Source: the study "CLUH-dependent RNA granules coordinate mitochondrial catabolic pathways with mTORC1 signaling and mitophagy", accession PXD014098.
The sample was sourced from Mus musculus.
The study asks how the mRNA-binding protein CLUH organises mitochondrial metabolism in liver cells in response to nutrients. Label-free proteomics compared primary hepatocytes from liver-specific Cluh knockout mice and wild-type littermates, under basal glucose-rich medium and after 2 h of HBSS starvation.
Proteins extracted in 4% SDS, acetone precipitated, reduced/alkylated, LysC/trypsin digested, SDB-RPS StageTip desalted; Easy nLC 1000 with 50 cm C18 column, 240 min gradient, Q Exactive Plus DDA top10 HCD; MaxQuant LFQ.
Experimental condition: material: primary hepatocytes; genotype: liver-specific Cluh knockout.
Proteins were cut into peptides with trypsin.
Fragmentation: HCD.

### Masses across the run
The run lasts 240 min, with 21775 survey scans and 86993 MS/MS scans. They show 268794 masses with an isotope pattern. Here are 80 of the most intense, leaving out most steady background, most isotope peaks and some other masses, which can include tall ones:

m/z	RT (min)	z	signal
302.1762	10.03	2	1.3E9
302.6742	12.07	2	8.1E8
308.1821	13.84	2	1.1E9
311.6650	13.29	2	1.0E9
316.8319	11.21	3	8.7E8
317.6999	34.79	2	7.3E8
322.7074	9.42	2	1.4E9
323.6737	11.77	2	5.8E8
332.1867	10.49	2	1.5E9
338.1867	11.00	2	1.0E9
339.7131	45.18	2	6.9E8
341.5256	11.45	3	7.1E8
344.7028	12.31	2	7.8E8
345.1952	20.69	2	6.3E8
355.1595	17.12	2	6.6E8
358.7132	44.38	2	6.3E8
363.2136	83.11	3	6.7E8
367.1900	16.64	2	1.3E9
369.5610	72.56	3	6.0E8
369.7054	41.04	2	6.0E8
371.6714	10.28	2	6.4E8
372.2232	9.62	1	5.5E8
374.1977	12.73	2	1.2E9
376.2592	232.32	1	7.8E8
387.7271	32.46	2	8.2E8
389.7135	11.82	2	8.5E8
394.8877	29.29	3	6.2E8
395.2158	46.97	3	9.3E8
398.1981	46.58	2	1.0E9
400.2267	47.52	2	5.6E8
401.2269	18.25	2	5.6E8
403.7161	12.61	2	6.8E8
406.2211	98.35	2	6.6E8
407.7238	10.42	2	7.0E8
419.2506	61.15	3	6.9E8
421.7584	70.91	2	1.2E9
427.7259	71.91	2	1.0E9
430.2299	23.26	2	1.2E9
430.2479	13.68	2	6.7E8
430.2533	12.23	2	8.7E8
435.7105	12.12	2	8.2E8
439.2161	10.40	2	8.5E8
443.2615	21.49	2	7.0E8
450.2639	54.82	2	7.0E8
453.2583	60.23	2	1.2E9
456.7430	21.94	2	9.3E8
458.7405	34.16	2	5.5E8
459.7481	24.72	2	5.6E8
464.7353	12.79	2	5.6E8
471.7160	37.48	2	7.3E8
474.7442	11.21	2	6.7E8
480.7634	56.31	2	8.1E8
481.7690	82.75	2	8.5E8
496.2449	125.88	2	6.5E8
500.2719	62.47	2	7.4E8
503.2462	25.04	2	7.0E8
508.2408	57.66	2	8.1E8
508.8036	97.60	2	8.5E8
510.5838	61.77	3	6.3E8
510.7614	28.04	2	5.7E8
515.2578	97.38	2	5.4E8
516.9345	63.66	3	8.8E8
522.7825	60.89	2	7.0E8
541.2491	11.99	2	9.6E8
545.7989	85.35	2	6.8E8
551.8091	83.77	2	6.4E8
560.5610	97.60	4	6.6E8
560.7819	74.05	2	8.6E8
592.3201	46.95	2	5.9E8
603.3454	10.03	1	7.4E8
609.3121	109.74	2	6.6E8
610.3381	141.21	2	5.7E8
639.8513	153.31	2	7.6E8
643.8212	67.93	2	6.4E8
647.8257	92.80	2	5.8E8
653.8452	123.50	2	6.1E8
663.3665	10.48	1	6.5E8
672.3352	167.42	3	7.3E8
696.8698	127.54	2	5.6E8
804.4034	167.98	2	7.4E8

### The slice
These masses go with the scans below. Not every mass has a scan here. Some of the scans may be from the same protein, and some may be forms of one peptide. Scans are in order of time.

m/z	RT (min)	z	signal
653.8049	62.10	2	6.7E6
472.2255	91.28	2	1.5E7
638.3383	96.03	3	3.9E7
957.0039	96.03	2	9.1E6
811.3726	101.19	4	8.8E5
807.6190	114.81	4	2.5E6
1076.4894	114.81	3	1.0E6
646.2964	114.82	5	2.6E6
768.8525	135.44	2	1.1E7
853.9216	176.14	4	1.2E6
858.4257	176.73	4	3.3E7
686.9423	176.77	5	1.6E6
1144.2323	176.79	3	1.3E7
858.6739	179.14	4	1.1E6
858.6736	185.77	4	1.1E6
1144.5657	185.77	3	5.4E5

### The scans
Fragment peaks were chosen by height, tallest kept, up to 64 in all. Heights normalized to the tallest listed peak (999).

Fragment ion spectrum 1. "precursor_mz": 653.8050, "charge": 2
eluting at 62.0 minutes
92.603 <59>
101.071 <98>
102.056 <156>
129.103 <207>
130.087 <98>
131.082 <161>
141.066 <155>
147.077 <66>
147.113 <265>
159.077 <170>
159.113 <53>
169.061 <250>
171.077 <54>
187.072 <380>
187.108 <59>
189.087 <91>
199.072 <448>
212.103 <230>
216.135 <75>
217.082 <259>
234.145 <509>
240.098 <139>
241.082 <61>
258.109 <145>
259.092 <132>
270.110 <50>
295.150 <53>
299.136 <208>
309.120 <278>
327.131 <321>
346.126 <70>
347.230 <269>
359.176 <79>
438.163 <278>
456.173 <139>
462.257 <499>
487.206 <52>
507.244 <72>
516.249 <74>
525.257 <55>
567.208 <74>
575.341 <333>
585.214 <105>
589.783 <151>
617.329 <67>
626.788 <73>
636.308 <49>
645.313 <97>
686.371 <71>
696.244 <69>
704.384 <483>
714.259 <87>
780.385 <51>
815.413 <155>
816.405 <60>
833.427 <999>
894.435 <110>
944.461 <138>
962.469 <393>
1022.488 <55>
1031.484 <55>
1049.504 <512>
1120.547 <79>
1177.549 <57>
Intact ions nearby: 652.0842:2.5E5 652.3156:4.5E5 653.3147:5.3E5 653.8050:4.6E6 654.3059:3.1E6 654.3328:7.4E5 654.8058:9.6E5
Assignments: 147.113 y1 +K, 234.145 y2 +S, 347.230 y3 +L, 462.257 y4 +N(+0.98), 575.341 y5 +I, 704.384 y6 +E, 833.427 y7 +E, 962.469 y8 +E, 1049.504 y9 +S, 525.257 y9^2+, 1120.547 y10 +A, 187.072 b2 +EG, 258.109 b3 +A, 129.103 y1-18, 130.087 y1-17, 216.135 y2-18, 686.371 y6-18, 815.413 y7-18, 816.405 y7-17, 944.461 y8-18, 1031.484 y9-18, 516.249 y9-18^2+, 169.061 b2-18, 240.098 b3-18, 327.131 b4-18, 456.173 b5-18, 585.214 b6-18, 714.259 b7-18, 102.056 a1, 159.077 a2, 189.087 internal SE-28, 199.072 internal SE-18, 217.082 internal SE, 241.082 internal EE-18, 259.092 internal EE, 346.126 internal SEE, 487.206 internal EEIN(+0.98)
Match: EGASEEEIN(+0.98)LSK - confident, 99%
Protein: Carboxylesterase 1F (Ces1f, Q91WU0) (or a close relative)

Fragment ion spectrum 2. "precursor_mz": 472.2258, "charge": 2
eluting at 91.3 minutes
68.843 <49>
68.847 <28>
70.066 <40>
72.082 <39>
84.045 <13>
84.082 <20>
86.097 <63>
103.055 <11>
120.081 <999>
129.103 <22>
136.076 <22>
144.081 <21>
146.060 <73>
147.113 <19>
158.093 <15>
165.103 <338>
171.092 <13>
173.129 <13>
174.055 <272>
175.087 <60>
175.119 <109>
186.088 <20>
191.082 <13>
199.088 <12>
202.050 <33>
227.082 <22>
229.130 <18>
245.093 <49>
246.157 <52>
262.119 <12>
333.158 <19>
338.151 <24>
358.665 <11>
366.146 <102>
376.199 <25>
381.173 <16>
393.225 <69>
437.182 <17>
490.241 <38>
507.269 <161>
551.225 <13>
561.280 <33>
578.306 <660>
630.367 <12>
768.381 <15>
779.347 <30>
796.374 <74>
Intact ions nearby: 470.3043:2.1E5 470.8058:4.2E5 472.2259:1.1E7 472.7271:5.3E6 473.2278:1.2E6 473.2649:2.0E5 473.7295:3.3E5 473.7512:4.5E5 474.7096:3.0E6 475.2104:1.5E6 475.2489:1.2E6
Assignments: 175.119 y1 +R, 246.157 y2 +A, 393.225 y3 +F, 507.269 y4 +N, 578.306 y5 +A, 796.374 y6 +W(+31.99), 366.146 b2 +FW(+31.99), 437.182 b3 +A, 551.225 b4 +N, 158.093 y1-17, 229.130 y2-17, 376.199 y3-17, 490.241 y4-17, 561.280 y5-17, 779.347 y6-17, 338.151 a2, 186.088 internal AN, 262.119 internal NF, 333.158 internal ANF, 120.081 imm(F)
Match: FW(+31.99)ANFAR - probable, 90%
Protein: Carboxylesterase 1F (Ces1f, Q91WU0) (or a close relative)

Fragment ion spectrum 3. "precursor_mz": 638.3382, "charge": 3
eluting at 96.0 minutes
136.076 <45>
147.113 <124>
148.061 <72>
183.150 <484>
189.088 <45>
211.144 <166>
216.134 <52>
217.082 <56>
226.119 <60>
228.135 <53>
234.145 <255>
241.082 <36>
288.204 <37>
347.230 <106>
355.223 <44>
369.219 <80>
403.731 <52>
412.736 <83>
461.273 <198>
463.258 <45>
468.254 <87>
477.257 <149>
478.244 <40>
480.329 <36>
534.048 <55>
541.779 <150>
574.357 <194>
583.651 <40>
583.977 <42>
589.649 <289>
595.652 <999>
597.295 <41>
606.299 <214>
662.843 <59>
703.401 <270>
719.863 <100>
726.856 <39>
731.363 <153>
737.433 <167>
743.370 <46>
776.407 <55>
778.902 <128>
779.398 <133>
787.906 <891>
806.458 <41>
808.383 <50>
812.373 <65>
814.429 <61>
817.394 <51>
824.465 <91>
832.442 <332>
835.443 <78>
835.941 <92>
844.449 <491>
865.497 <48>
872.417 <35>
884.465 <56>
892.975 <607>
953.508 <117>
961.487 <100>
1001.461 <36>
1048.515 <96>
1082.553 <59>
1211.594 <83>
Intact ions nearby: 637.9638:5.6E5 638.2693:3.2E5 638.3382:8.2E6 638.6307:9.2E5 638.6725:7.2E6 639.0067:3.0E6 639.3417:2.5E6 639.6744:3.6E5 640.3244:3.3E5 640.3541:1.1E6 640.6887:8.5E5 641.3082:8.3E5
Against scan 1, this peptide measures about 606.40 Da heavier. Shared peaks include that scan's y1, y2 and y3.
Assignments: 147.113 y1 +K, 234.145 y2 +S, 347.230 y3 +L, 461.273 y4 +N, 574.357 y5 +I, 703.401 y6 +E, 832.442 y7 +E, 961.487 y8 +E, 1048.515 y9 +S, 731.363 y13^2+, 787.906 y14^2+ +L, 844.449 y15^2+ +I, 892.975 y16^2+ +P, 595.652 y16^3+, 226.119 b3 +GAP, 737.433 b7, 369.219 b7^2+, 865.497 b9 +GA, 216.134 y2-18, 814.429 y7-18, 778.902 y14-18^2+, 779.398 y14-17^2+, 835.443 y15-18^2+, 835.941 y15-17^2+, 884.465 y16-17^2+, 468.254 b10-17^2+, 597.295 b12-17^2+, 183.150 internal PI-28, 189.088 internal SE-28, 211.144 internal PI, 217.082 internal SE, 228.135 internal IN, 480.329 internal PILR
Match: GAPILREGASEEEINLSK - confident, 99%
Protein: Carboxylesterase 1F (Ces1f, Q91WU0)

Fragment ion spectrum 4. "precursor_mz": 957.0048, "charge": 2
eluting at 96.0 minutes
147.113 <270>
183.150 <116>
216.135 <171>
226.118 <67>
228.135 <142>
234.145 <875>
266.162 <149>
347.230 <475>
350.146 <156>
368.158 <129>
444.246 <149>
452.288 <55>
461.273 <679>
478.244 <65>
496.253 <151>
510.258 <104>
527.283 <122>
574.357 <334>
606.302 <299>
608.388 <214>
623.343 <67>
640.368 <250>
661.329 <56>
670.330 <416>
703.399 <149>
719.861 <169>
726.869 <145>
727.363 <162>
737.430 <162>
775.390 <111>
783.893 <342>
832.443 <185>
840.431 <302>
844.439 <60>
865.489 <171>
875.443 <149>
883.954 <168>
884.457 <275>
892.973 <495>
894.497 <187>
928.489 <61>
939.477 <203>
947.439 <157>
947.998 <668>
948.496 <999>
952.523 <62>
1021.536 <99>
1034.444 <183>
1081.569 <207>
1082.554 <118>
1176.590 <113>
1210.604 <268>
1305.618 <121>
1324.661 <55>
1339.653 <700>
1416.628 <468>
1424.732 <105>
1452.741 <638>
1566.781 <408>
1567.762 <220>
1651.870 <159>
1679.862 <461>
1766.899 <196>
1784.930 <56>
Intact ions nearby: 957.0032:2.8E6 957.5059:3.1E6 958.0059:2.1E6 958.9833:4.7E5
Same neutral mass as scan 3, in a different charge state and at about the same time. Shared peaks include that scan's y2, y3, y4, y5, y6, y7, y15^2+ and y16^2+.
Assignments: 147.113 y1 +K, 234.145 y2 +S, 347.230 y3 +L, 461.273 y4 +N, 574.357 y5 +I, 703.399 y6 +E, 832.443 y7 +E, 1176.590 y11, 1305.618 y12 +E, 844.439 y15^2+ +ILR, 1784.930 y16 +P, 892.973 y16^2+, 928.489 y17^2+ +A, 226.118 b3 +GAP, 452.288 b5 +IL, 608.388 b6 +R, 737.430 b7 +E, 865.489 b9 +GA, 952.523 b10 +S, 1081.569 b11 +E, 1210.604 b12 +E, 1339.653 b13 +E, 670.330 b13^2+, 1452.741 b14 +I, 726.869 b14^2+, 1566.781 b15 +N, 783.893 b15^2+, 1679.862 b16 +L, 840.431 b16^2+, 1766.899 b17 +S, 883.954 b17^2+, 216.135 y2-18, 444.246 y4-17, 884.457 y16-17^2+, 661.329 b13-18^2+, 875.443 b17-17^2+, 1424.732 a14, 1651.870 a16, 947.998 prec-18^2+, 948.496 prec-17^2+, 228.135 internal IN
Match: GAPILREGASEEEINLSK - confident, 99%
Protein: Carboxylesterase 1F (Ces1f, Q91WU0)

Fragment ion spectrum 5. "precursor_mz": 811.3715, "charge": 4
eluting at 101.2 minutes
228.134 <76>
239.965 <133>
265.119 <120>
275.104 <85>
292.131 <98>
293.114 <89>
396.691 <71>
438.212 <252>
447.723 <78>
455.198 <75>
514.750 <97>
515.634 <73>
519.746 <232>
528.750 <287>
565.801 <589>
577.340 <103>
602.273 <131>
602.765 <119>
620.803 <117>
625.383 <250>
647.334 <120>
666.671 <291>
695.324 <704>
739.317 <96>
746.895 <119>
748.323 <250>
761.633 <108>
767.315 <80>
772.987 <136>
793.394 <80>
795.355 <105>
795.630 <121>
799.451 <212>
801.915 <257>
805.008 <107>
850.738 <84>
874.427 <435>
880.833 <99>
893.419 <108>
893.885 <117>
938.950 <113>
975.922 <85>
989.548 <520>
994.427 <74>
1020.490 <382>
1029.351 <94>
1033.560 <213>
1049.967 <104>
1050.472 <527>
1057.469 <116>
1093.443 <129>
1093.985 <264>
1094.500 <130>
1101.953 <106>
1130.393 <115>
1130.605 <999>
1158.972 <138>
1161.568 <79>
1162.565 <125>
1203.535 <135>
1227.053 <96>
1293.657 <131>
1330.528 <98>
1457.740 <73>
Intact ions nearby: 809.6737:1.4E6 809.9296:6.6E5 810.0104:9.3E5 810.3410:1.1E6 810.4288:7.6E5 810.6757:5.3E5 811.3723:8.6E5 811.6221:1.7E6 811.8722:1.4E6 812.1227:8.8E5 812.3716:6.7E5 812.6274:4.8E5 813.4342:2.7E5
Assignments: 625.383 y5, 799.451 y7 +SS, 1033.560 y9 +SF, 1130.605 y10 +P, 565.801 y10^2+, 1293.657 y11 +Y, 647.334 y11^2+, 874.427 y14^2+ +YQY, 938.950 y15^2+ +E, 1020.490 y16^2+ +Y, 1093.985 y17^2+ +M(+15.99), 695.324 b7, 396.691 b8^2+ +P, 893.419 b9 +T, 528.750 b10^2+ +Y, 1203.535 b11 +M(+15.99), 602.273 b11^2+, 748.323 b13^2+ +YE, 893.885 b15^2+ +YQ, 438.212 b9-18^2+, 519.746 b10-18^2+, 739.317 b13-18^2+, 265.119 internal TY, 275.104 internal YE-18, 292.131 internal YQ, 293.114 internal YE, 455.198 internal YQY
Match: GHRDTGAPTYM(+15.99)YEYQYYPSFSSPQRPK - confident, 99%
Protein: Carboxylesterase 1F (Ces1f, Q91WU0)

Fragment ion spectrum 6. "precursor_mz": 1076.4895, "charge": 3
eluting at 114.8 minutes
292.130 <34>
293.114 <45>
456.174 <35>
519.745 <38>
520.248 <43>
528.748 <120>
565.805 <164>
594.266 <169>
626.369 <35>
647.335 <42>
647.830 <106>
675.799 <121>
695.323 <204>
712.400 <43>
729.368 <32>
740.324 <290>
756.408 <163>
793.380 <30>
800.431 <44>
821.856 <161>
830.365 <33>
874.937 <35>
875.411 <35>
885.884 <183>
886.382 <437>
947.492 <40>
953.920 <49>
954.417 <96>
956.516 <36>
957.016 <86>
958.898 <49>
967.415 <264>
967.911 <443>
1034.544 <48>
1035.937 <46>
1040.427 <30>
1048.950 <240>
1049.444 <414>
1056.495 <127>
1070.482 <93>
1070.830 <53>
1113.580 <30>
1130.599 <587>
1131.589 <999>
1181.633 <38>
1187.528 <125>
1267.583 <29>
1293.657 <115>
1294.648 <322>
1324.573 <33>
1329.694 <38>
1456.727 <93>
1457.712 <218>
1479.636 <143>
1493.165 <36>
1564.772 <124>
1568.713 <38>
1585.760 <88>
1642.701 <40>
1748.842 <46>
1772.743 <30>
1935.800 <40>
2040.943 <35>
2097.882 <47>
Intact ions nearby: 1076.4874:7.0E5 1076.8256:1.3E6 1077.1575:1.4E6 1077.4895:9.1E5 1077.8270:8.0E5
Assignments: 626.369 y5, 800.431 y7 +SS, 947.492 y8 +F, 1034.544 y9 +S, 1131.589 y10 +P, 1294.648 y11 +Y, 647.830 y11^2+, 1457.712 y12 +Y, 729.368 y12^2+, 1585.760 y13 +Q, 793.380 y13^2+, 1748.842 y14 +Y, 2040.943 y16 +YE, 695.323 b7, 1056.495 b10 +PTY, 528.748 b10^2+, 1187.528 b11 +M, 594.266 b11^2+, 675.799 b12^2+ +Y, 1479.636 b13 +E, 740.324 b13^2+, 1642.701 b14 +Y, 821.856 b14^2+, 885.884 b15^2+ +Q, 967.415 b16^2+ +Y, 1048.950 b17^2+ +Y, 1113.580 y10-18, 875.411 b9-18, 519.745 b10-18^2+, 958.898 b16-17^2+, 1040.427 b17-17^2+, 1070.482 prec-18^3+, 1070.830 prec-17^3+, 292.130 internal YQ, 293.114 internal YE, 520.248 b10-18^2+ M+1, 967.911 b16^2+ M+1, 1049.444 b17^2+ M+1
Match: GHRDTGAPTYMYEYQYYPSFSSPQ(+0.98)RPK - probable, 90%; alternatively GHRDTGAPTYMYEYQYYPSFSSPQR(+0.98)PK - unlikely, 5%
Same sequence; the site is what is uncertain.
Protein: Carboxylesterase 1F (Ces1f, Q91WU0)

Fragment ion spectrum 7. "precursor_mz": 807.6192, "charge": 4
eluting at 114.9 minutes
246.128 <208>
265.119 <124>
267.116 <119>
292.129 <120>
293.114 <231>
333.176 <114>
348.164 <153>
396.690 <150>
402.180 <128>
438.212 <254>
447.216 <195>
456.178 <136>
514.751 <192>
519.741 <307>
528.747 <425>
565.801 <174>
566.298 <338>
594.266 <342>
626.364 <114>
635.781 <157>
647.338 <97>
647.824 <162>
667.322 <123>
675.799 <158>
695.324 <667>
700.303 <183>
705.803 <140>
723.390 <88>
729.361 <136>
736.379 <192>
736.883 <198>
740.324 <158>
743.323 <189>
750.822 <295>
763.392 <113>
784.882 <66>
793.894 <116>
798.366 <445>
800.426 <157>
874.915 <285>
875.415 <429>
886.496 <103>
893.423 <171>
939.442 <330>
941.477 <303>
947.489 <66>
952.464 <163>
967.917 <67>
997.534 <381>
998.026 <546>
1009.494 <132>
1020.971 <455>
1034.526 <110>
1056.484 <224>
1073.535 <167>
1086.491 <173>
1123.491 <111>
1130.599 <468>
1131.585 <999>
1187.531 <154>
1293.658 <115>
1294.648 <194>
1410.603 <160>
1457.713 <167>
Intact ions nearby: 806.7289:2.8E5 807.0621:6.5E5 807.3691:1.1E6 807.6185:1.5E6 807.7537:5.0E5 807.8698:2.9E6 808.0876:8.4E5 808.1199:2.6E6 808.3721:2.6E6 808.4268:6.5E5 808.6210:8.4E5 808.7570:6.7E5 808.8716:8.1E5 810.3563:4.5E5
The same neutral mass as scan 6, in a different charge state and at about the same time. Recurring here: that scan's y7, y8, y9, y10, y11, y11^2+, y12 and y12^2+.
Assignments: 626.364 y5, 800.426 y7 +SS, 947.489 y8 +F, 1034.526 y9 +S, 1131.585 y10 +P, 566.298 y10^2+, 1294.648 y11 +Y, 647.824 y11^2+, 1457.713 y12 +Y, 729.361 y12^2+, 874.915 y14^2+ +YQ, 939.442 y15^2+ +E, 1020.971 y16^2+ +Y, 1086.491 y17^2+ +M, 695.324 b7, 348.164 b7^2+, 396.690 b8^2+ +P, 893.423 b9 +T, 447.216 b9^2+, 1056.484 b10 +Y, 528.747 b10^2+, 1187.531 b11 +M, 594.266 b11^2+, 675.799 b12^2+ +Y, 740.324 b13^2+ +E, 784.882 y13-17^2+, 333.176 b3-18, 875.415 b9-18, 438.212 b9-18^2+, 519.741 b10-18^2+, 265.119 internal TY, 292.129 internal YQ, 293.114 internal YE, 456.178 internal YEY
Match: GHRDTGAPTYMYEYQYYPSFSSPQ(+0.98)RPK - probable, 95%
Protein: Carboxylesterase 1F (Ces1f, Q91WU0)

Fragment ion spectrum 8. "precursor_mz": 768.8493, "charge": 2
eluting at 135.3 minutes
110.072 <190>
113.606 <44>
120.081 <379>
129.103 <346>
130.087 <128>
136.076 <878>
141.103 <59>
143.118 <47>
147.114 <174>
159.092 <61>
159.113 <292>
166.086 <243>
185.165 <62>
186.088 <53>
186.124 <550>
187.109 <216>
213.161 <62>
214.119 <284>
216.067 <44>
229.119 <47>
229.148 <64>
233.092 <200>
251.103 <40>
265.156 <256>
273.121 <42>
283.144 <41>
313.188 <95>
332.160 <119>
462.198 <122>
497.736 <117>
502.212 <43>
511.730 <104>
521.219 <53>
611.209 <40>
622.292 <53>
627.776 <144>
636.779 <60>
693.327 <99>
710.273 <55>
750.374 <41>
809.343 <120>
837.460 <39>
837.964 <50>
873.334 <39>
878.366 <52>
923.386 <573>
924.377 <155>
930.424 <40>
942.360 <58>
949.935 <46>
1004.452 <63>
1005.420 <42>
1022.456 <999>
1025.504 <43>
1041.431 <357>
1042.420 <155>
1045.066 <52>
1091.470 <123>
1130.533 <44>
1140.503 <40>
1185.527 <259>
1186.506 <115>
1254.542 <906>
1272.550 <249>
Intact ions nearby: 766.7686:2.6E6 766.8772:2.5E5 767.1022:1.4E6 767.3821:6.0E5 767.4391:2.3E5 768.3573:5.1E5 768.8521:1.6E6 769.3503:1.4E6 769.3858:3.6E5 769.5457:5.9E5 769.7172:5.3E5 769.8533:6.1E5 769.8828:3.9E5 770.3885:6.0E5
Assignments: 166.086 y1 +F, 265.156 y2 +V, 214.119 b2 +NV, 313.188 b3 +V, 622.292 b6 +GDH, 693.327 b7 +A, 923.386 b9 +DD, 462.198 b9^2+, 1022.456 b10 +V, 511.730 b10^2+, 1185.527 b11 +Y, 1272.550 b12 +S, 636.779 b12^2+, 1004.452 b10-18, 1005.420 b10-17, 1254.542 b12-18, 627.776 b12-18^2+, 186.124 a2, 159.113 internal SV-28, 187.109 internal SV, 233.092 internal YS-18, 251.103 internal YS, 110.072 imm(H), 120.081 imm(F), 136.076 imm(Y)
Match: NVVGDHADDVYSVF - confident, 99%
Protein: Carboxylesterase 1F (Ces1f, Q91WU0)

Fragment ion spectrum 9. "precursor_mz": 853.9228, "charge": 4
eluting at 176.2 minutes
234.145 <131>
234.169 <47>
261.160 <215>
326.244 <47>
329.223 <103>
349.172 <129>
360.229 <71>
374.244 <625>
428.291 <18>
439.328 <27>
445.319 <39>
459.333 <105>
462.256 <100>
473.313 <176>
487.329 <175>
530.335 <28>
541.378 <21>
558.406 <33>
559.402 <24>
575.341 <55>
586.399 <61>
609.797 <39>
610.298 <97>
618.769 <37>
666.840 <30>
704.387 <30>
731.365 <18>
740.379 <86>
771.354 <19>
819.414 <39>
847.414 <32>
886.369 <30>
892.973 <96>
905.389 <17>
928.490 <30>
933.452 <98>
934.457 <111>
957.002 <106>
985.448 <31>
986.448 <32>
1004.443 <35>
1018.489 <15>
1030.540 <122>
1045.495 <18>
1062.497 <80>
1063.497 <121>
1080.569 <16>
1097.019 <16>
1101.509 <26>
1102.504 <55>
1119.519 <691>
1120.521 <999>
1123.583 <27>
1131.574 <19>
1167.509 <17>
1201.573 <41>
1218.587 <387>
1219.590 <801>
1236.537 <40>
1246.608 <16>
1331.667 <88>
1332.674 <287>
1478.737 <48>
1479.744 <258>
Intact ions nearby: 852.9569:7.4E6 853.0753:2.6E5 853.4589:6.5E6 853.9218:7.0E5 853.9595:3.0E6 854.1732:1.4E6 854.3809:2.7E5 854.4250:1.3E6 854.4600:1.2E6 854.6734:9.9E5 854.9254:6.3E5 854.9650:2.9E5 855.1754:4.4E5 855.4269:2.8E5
Assignments: 234.145 y2 +SK, 731.365 y13^2+, 892.973 y16^2+ +PIL, 928.490 y17^2+ +A, 957.002 y18^2+ +G, 1030.540 y19^2+ +F, 1123.583 y21^2+ +SV, 1004.443 b10, 1167.509 b11 +Y, 329.223 y3-18, 1236.537 b12-18, 618.769 b12-18^2+
Match: NVVGD(-18.01)HADDVYSVFGAPILREGASEEEINLSK - unlikely, 10%; alternatively NVVGDHAD(-18.01)DVYSVFGAPILREGASEEEINLSK - unlikely, 10%; alternatively NVVGDHADD(-18.01)VYSVFGAPILREGASEEEINLSK - unlikely, 10%
Same sequence; the site is what is uncertain.
Protein: Carboxylesterase 1F (Ces1f, Q91WU0), if the peptide is right

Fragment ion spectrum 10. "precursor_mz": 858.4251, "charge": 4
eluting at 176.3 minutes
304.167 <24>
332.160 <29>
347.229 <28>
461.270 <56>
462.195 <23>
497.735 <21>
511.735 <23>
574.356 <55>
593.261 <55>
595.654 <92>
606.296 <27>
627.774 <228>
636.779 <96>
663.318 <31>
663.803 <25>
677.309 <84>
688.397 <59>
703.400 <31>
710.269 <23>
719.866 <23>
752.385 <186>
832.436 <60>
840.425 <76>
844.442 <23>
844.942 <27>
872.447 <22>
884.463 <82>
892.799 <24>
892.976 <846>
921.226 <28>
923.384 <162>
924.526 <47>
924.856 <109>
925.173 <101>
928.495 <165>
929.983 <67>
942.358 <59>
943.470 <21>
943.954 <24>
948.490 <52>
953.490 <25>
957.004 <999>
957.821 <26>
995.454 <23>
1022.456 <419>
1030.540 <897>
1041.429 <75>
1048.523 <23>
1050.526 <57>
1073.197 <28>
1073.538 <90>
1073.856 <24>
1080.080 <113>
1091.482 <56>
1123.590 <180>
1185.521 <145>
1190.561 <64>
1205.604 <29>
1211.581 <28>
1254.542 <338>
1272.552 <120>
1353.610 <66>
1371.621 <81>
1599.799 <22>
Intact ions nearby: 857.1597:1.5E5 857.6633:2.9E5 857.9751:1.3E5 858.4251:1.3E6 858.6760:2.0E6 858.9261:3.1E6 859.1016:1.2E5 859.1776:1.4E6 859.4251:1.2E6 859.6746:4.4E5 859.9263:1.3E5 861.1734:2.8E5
Against scan 4, the neutral mass is about 1517.68 Da heavier. Recurring here: scan 4's y3, y4, y5, y6, y7, y15^2+, y16^2+ and y17^2+.
Assignments: 347.229 y3 +LSK, 461.270 y4 +N, 574.356 y5 +I, 703.400 y6 +E, 832.436 y7 +E, 1048.523 y9 +SE, 844.442 y15^2+, 892.976 y16^2+ +P, 595.654 y16^3+, 928.495 y17^2+ +A, 957.004 y18^2+ +G, 1030.540 y19^2+ +F, 1080.080 y20^2+ +V, 1123.590 y21^2+ +S, 1073.197 y30^3+, 923.384 b9, 462.195 b9^2+, 1022.456 b10 +V, 511.735 b10^2+, 1185.521 b11 +Y, 593.261 b11^2+, 1272.552 b12 +S, 636.779 b12^2+, 1371.621 b13 +V, 752.385 b21^3+, 943.470 y8-18, 884.463 y16-17^2+, 948.490 y18-17^2+, 1254.542 b12-18, 627.774 b12-18^2+, 1353.610 b13-18, 677.309 b13-18^2+, 304.167 internal VFG, 844.942 y15^2+ M+1, 1073.538 y30^3+ M+1
Match: NVVGDHADDVYSVFGAPILREGASEEEINLSK - confident, 99%
Protein: Carboxylesterase 1F (Ces1f, Q91WU0)

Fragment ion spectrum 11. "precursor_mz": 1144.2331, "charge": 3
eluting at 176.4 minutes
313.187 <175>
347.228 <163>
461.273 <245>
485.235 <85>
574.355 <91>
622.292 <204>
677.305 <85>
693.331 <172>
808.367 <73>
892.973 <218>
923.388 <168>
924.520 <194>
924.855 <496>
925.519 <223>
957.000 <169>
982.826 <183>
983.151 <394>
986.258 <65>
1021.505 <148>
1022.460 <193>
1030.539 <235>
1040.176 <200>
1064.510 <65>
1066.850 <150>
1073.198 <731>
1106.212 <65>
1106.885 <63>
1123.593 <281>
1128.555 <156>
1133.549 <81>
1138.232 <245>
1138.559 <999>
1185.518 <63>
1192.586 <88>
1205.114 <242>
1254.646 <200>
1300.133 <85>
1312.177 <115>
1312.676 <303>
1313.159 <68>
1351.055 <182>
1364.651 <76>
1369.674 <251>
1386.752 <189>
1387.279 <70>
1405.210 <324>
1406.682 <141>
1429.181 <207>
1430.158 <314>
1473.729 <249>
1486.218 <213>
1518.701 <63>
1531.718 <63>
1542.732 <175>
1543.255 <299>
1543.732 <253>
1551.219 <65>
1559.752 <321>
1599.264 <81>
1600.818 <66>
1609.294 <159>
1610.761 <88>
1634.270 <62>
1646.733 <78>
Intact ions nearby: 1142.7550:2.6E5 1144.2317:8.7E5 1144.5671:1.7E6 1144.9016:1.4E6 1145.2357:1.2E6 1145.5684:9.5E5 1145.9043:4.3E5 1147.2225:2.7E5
Same neutral mass as scan 10, at another charge and at about the same time. The peaks in common include that scan's y3, y4, y5, y16^2+, y18^2+, y19^2+, y21^2+ and y30^3+.
Assignments: 347.228 y3 +LSK, 461.273 y4 +N, 574.355 y5 +I, 892.973 y16^2+, 957.000 y18^2+ +GA, 1030.539 y19^2+ +F, 1123.593 y21^2+ +SV, 1205.114 y22^2+ +Y, 1254.646 y23^2+ +V, 1312.177 y24^2+ +D, 1369.674 y25^2+ +D, 1405.210 y26^2+ +A, 1473.729 y27^2+ +H, 1559.752 y29^2+ +GD, 1040.176 y29^3+, 1609.294 y30^2+ +V, 1073.198 y30^3+, 1106.212 y31^3+ +V, 313.187 b3 +NVV, 485.235 b5 +GD, 622.292 b6 +H, 693.331 b7 +A, 808.367 b8 +D, 923.388 b9 +D, 1022.460 b10 +V, 1185.518 b11 +Y, 1518.701 b14 +SVF, 1646.733 b16 +GA, 1300.133 b25^2+, 1364.651 b26^2+ +E, 1429.181 b27^2+ +E, 1542.732 b29^2+ +IN, 1599.264 b30^2+ +L, 1551.219 y29-17^2+, 677.305 b13-18^2+, 1634.270 b31-17^2+, 1138.232 prec-18^3+, 1138.559 prec-17^3+, 1312.676 y24^2+ M+1
Match: NVVGDHADDVYSVFGAPILREGASEEEINLSK - confident, 99%
Protein: Carboxylesterase 1F (Ces1f, Q91WU0)

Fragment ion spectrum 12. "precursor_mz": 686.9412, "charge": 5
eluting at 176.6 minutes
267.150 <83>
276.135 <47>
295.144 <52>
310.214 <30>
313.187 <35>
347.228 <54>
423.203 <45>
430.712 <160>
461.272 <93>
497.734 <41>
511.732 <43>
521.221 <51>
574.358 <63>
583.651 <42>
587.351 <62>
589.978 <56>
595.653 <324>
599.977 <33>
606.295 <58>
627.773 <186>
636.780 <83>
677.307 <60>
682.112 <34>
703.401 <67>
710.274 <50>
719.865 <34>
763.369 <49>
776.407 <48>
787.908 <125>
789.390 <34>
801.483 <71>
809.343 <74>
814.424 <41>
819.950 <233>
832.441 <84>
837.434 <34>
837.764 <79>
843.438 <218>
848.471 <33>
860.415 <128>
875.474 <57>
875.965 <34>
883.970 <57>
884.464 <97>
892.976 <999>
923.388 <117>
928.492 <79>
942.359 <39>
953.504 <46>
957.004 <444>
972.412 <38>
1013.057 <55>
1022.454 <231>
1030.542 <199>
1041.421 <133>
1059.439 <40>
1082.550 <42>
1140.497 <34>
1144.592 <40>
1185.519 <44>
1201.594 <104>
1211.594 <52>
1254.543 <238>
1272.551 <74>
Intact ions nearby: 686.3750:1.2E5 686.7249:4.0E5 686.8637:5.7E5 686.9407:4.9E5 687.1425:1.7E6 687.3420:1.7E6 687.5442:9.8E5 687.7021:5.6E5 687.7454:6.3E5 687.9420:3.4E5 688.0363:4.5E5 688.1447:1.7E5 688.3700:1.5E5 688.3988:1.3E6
Same neutral mass as scan 10, in a different charge state and at about the same time. Recurring here: that scan's y5, y6, y7, y16^2+, y16^3+, y17^2+, y18^2+ and y19^2+.
Assignments: 347.228 y3 +LSK, 461.272 y4 +N, 574.358 y5 +I, 703.401 y6 +E, 832.441 y7 +E, 787.908 y14^2+, 892.976 y16^2+ +PI, 595.653 y16^3+, 928.492 y17^2+ +A, 957.004 y18^2+ +G, 1030.542 y19^2+ +F, 313.187 b3 +NVV, 923.388 b9, 1022.454 b10 +V, 511.732 b10^2+, 1185.519 b11 +Y, 1272.551 b12 +S, 636.780 b12^2+, 814.424 y7-18, 883.970 y16-18^2+, 884.464 y16-17^2+, 1254.543 b12-18, 627.773 b12-18^2+, 677.307 b13-18^2+, 276.135 internal FGA
Match: NVVGDHADDVYSVFGAPILREGASEEEINLSK - probable, 90%
Protein: Carboxylesterase 1F (Ces1f, Q91WU0)

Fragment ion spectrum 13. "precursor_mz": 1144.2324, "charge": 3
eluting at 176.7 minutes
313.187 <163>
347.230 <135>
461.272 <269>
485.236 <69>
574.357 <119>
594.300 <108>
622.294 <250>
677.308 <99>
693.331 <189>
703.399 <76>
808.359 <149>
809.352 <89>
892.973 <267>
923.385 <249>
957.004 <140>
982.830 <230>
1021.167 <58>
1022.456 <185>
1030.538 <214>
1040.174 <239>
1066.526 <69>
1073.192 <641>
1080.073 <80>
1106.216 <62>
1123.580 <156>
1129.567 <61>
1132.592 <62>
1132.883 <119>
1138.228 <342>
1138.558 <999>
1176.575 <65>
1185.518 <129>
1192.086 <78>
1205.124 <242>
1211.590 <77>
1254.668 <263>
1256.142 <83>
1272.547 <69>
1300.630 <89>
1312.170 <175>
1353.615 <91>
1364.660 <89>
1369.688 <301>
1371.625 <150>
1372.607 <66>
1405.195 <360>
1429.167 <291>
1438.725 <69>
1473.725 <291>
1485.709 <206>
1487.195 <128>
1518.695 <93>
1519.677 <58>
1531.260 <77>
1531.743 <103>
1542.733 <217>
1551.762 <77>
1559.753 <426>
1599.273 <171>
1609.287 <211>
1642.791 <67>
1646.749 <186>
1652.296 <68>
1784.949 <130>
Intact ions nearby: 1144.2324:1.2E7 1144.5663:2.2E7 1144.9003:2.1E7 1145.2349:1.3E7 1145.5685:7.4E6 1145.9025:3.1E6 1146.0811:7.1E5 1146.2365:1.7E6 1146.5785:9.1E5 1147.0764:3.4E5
Same precursor as scan 11 and at about the same time. Shared peaks include that scan's y25^2+, y26^2+, y27^2+, y29^2+, y29^3+, y30^2+, y30^3+ and y31^3+.
Assignments: 347.230 y3 +LSK, 461.272 y4 +N, 574.357 y5 +I, 703.399 y6 +E, 1176.575 y11, 1784.949 y16, 892.973 y16^2+, 957.004 y18^2+ +GA, 1030.538 y19^2+ +F, 1080.073 y20^2+ +V, 1123.580 y21^2+ +S, 1205.124 y22^2+ +Y, 1312.170 y24^2+ +DV, 1369.688 y25^2+ +D, 1405.195 y26^2+ +A, 1473.725 y27^2+ +H, 1559.753 y29^2+ +GD, 1040.174 y29^3+, 1609.287 y30^2+ +V, 1073.192 y30^3+, 1106.216 y31^3+ +V, 313.187 b3 +NVV, 485.236 b5 +GD, 622.294 b6 +H, 693.331 b7 +A, 808.359 b8 +D, 923.385 b9 +D, 1022.456 b10 +V, 1185.518 b11 +Y, 1272.547 b12 +S, 1371.625 b13 +V, 1518.695 b14 +F, 1646.749 b16 +GA, 1192.086 b23^2+, 1429.167 b27^2+, 1485.709 b28^2+ +I, 1542.733 b29^2+ +N, 1599.273 b30^2+ +L, 1642.791 b31^2+ +S, 1353.615 b13-18, 677.308 b13-18^2+, 594.300 a6, 1138.228 prec-18^3+, 1138.558 prec-17^3+
Match: NVVGDHADDVYSVFGAPILREGASEEEINLSK - confident, 99%
Protein: Carboxylesterase 1F (Ces1f, Q91WU0)

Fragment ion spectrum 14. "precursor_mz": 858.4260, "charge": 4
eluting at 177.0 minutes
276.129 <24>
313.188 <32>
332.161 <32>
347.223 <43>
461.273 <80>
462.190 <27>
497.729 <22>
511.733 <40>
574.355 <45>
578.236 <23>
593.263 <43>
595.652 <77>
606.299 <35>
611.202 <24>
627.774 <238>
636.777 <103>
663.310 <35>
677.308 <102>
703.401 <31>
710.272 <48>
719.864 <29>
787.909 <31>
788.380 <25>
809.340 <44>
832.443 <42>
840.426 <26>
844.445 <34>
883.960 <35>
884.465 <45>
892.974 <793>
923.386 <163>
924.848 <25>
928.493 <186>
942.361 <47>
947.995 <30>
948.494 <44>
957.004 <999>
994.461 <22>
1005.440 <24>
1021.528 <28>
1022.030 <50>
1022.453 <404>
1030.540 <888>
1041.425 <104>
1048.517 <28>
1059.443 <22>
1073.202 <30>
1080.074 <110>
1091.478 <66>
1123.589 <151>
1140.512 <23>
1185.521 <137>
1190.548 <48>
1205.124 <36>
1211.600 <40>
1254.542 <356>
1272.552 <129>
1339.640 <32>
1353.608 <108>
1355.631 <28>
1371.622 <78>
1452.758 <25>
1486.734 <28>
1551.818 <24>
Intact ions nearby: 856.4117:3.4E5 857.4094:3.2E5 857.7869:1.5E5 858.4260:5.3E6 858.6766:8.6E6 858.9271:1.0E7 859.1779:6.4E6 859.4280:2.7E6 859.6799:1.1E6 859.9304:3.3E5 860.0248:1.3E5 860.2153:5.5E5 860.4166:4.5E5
The same neutral mass as scan 13, at another charge and at about the same time. The peaks in common include that scan's y6, y16^2+, y18^2+, y19^2+, y20^2+, y21^2+, y22^2+ and y30^3+.
Assignments: 461.273 y4, 574.355 y5 +I, 703.401 y6 +E, 832.443 y7 +E, 1048.517 y9 +SE, 787.909 y14^2+, 844.445 y15^2+ +I, 892.974 y16^2+ +P, 595.652 y16^3+, 928.493 y17^2+ +A, 957.004 y18^2+ +G, 1030.540 y19^2+ +F, 1080.074 y20^2+ +V, 1123.589 y21^2+ +S, 1205.124 y22^2+ +Y, 1073.202 y30^3+, 313.188 b3 +NVV, 923.386 b9, 1022.453 b10 +V, 511.733 b10^2+, 1185.521 b11 +Y, 593.263 b11^2+, 1272.552 b12 +S, 636.777 b12^2+, 1371.622 b13 +V, 884.465 y16-17^2+, 947.995 y18-18^2+, 948.494 y18-17^2+, 1021.528 y19-18^2+, 1022.030 y19-17^2+, 1254.542 b12-18, 627.774 b12-18^2+, 1353.608 b13-18, 677.308 b13-18^2+, 1355.631 b26-18^2+, 994.461 a10
Match: NVVGDHADDVYSVFGAPILREGASEEEINLSK - confident, 99%
Protein: Carboxylesterase 1F (Ces1f, Q91WU0)

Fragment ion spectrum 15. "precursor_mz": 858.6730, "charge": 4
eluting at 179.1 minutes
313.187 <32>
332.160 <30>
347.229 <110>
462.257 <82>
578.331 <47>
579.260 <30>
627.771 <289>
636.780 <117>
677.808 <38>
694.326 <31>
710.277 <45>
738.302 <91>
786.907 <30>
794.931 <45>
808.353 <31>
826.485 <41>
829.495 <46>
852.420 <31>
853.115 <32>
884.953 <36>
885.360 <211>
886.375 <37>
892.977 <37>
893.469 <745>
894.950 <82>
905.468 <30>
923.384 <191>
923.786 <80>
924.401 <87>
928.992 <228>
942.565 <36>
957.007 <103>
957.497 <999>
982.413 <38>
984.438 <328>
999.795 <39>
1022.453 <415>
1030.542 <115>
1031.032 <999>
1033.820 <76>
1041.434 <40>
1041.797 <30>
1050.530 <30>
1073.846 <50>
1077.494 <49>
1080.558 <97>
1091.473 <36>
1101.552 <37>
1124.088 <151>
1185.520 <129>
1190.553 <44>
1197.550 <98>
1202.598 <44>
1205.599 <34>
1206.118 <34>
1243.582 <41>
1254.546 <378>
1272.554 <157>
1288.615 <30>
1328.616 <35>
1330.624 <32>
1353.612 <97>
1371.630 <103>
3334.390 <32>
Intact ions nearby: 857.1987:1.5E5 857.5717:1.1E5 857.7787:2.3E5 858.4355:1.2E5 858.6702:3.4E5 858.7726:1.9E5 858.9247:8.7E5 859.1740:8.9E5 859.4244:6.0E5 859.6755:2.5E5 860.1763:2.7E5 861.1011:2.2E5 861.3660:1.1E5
Relative to scan 11, this peptide measures about 0.99 Da heavier. Recurring here: that scan's b3, b8, b9, b10, b11 and y3. Shifted by that mass, divided by the ion's charge: scan 11's y4 to 462.257, y16^2+ to 893.469, y18^2+ to 957.497, y19^2+ to 1031.032, y21^2+ to 1124.088.
Assignments: 347.229 y3 +LSK, 462.257 y4 +N(+0.98), 893.469 y16^2+, 928.992 y17^2+ +A, 957.497 y18^2+ +G, 1031.032 y19^2+ +F, 1080.558 y20^2+ +V, 1124.088 y21^2+ +S, 1205.599 y22^2+ +Y, 313.187 b3 +NVV, 808.353 b8, 923.384 b9 +D, 1022.453 b10 +V, 1185.520 b11 +Y, 1272.554 b12 +S, 636.780 b12^2+, 1371.630 b13 +V, 884.953 y16-17^2+, 1254.546 b12-18, 627.771 b12-18^2+, 1353.612 b13-18, 677.808 b13-17^2+
Match: NVVGDHADDVYSVFGAPILREGASEEEIN(+0.98)LSK - probable, 90%
Protein: Carboxylesterase 1F (Ces1f, Q91WU0)

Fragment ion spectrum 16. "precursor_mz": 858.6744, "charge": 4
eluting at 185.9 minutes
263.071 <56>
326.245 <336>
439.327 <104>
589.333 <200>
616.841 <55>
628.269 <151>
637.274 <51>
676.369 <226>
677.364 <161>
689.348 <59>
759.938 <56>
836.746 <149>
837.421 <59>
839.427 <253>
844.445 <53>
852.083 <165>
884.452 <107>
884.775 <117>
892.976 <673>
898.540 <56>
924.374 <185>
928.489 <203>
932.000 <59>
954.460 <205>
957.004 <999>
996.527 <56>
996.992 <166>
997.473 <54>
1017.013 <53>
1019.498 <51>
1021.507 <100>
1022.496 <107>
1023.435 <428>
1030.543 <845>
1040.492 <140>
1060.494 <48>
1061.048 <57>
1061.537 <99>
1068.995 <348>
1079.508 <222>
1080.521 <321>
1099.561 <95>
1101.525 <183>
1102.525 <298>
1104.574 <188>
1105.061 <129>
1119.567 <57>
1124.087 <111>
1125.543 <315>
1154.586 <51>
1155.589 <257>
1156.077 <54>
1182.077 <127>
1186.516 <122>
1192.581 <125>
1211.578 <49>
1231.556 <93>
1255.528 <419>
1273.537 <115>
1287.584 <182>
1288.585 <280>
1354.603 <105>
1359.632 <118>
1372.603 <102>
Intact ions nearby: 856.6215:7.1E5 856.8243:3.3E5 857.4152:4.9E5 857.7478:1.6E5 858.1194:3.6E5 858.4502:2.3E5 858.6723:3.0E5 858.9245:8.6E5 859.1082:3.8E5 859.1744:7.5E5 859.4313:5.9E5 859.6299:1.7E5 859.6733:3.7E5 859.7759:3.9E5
Against scan 11, this peptide measures about 0.99 Da heavier. Shared peaks include that scan's y16^2+, y18^2+ and y19^2+. Shifted by that mass: scan 11's b9 to 924.374, b10 to 1023.435, b11 to 1186.516.
Assignments: 1119.567 y10, 844.445 y15^2+, 892.976 y16^2+ +P, 928.489 y17^2+ +A, 957.004 y18^2+ +G, 1030.543 y19^2+ +F, 924.374 b9, 1023.435 b10 +V, 1186.516 b11 +Y, 1273.537 b12 +S, 637.274 b12^2+, 1372.603 b13 +V, 1192.581 b23^2+, 1102.525 y10-17, 1288.585 y12-17, 884.452 y16-17^2+, 1255.528 b12-18, 628.269 b12-18^2+, 1354.603 b13-18
Match: N(+0.98)VVGDHADDVYSVFGAPILREGASEEEINLSK - probable, 85%
Protein: Carboxylesterase 1F (Ces1f, Q91WU0)

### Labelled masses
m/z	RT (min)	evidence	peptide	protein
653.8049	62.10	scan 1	EGASEEEIN(+0.98)LSK	Ces1f (or a close relative)
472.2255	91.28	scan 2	FW(+31.99)ANFAR	Ces1f (or a close relative)
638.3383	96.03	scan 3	GAPILREGASEEEINLSK	Ces1f
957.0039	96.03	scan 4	GAPILREGASEEEINLSK	Ces1f
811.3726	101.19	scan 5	GHRDTGAPTYM(+15.99)YEYQYYPSFSSPQRPK	Ces1f
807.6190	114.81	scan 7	GHRDTGAPTYMYEYQYYPSFSSPQ(+0.98)RPK	Ces1f
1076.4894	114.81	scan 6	GHRDTGAPTYMYEYQYYPSFSSPQ(+0.98)RPK (site uncertain)	Ces1f
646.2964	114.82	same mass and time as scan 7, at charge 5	GHRDTGAPTYMYEYQYYPSFSSPQ(+0.98)RPK	Ces1f
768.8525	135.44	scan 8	NVVGDHADDVYSVF	Ces1f
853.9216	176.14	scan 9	NVVGD(-18.01)HADDVYSVFGAPILREGASEEEINLSK (only a guess)	Ces1f, if the peptide is right
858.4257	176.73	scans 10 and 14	NVVGDHADDVYSVFGAPILREGASEEEINLSK	Ces1f
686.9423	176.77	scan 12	NVVGDHADDVYSVFGAPILREGASEEEINLSK	Ces1f
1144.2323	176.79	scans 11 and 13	NVVGDHADDVYSVFGAPILREGASEEEINLSK	Ces1f
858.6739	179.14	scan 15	NVVGDHADDVYSVFGAPILREGASEEEIN(+0.98)LSK	Ces1f
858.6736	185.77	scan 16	N(+0.98)VVGDHADDVYSVFGAPILREGASEEEINLSK	Ces1f
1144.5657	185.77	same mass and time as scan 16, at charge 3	N(+0.98)VVGDHADDVYSVFGAPILREGASEEEINLSK	Ces1f

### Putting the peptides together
- Scans 1, 2, 3, 4, 5, 6, 7, 8, 10, 11, 12, 13, 14, 15 and 16: 6 peptides of Carboxylesterase 1F (Ces1f, Q91WU0). These scans cover residues 434-492 and 497-503 of its 561 residues. 2 of the peptides could also come from a close relative. Scan 9 may belong here too.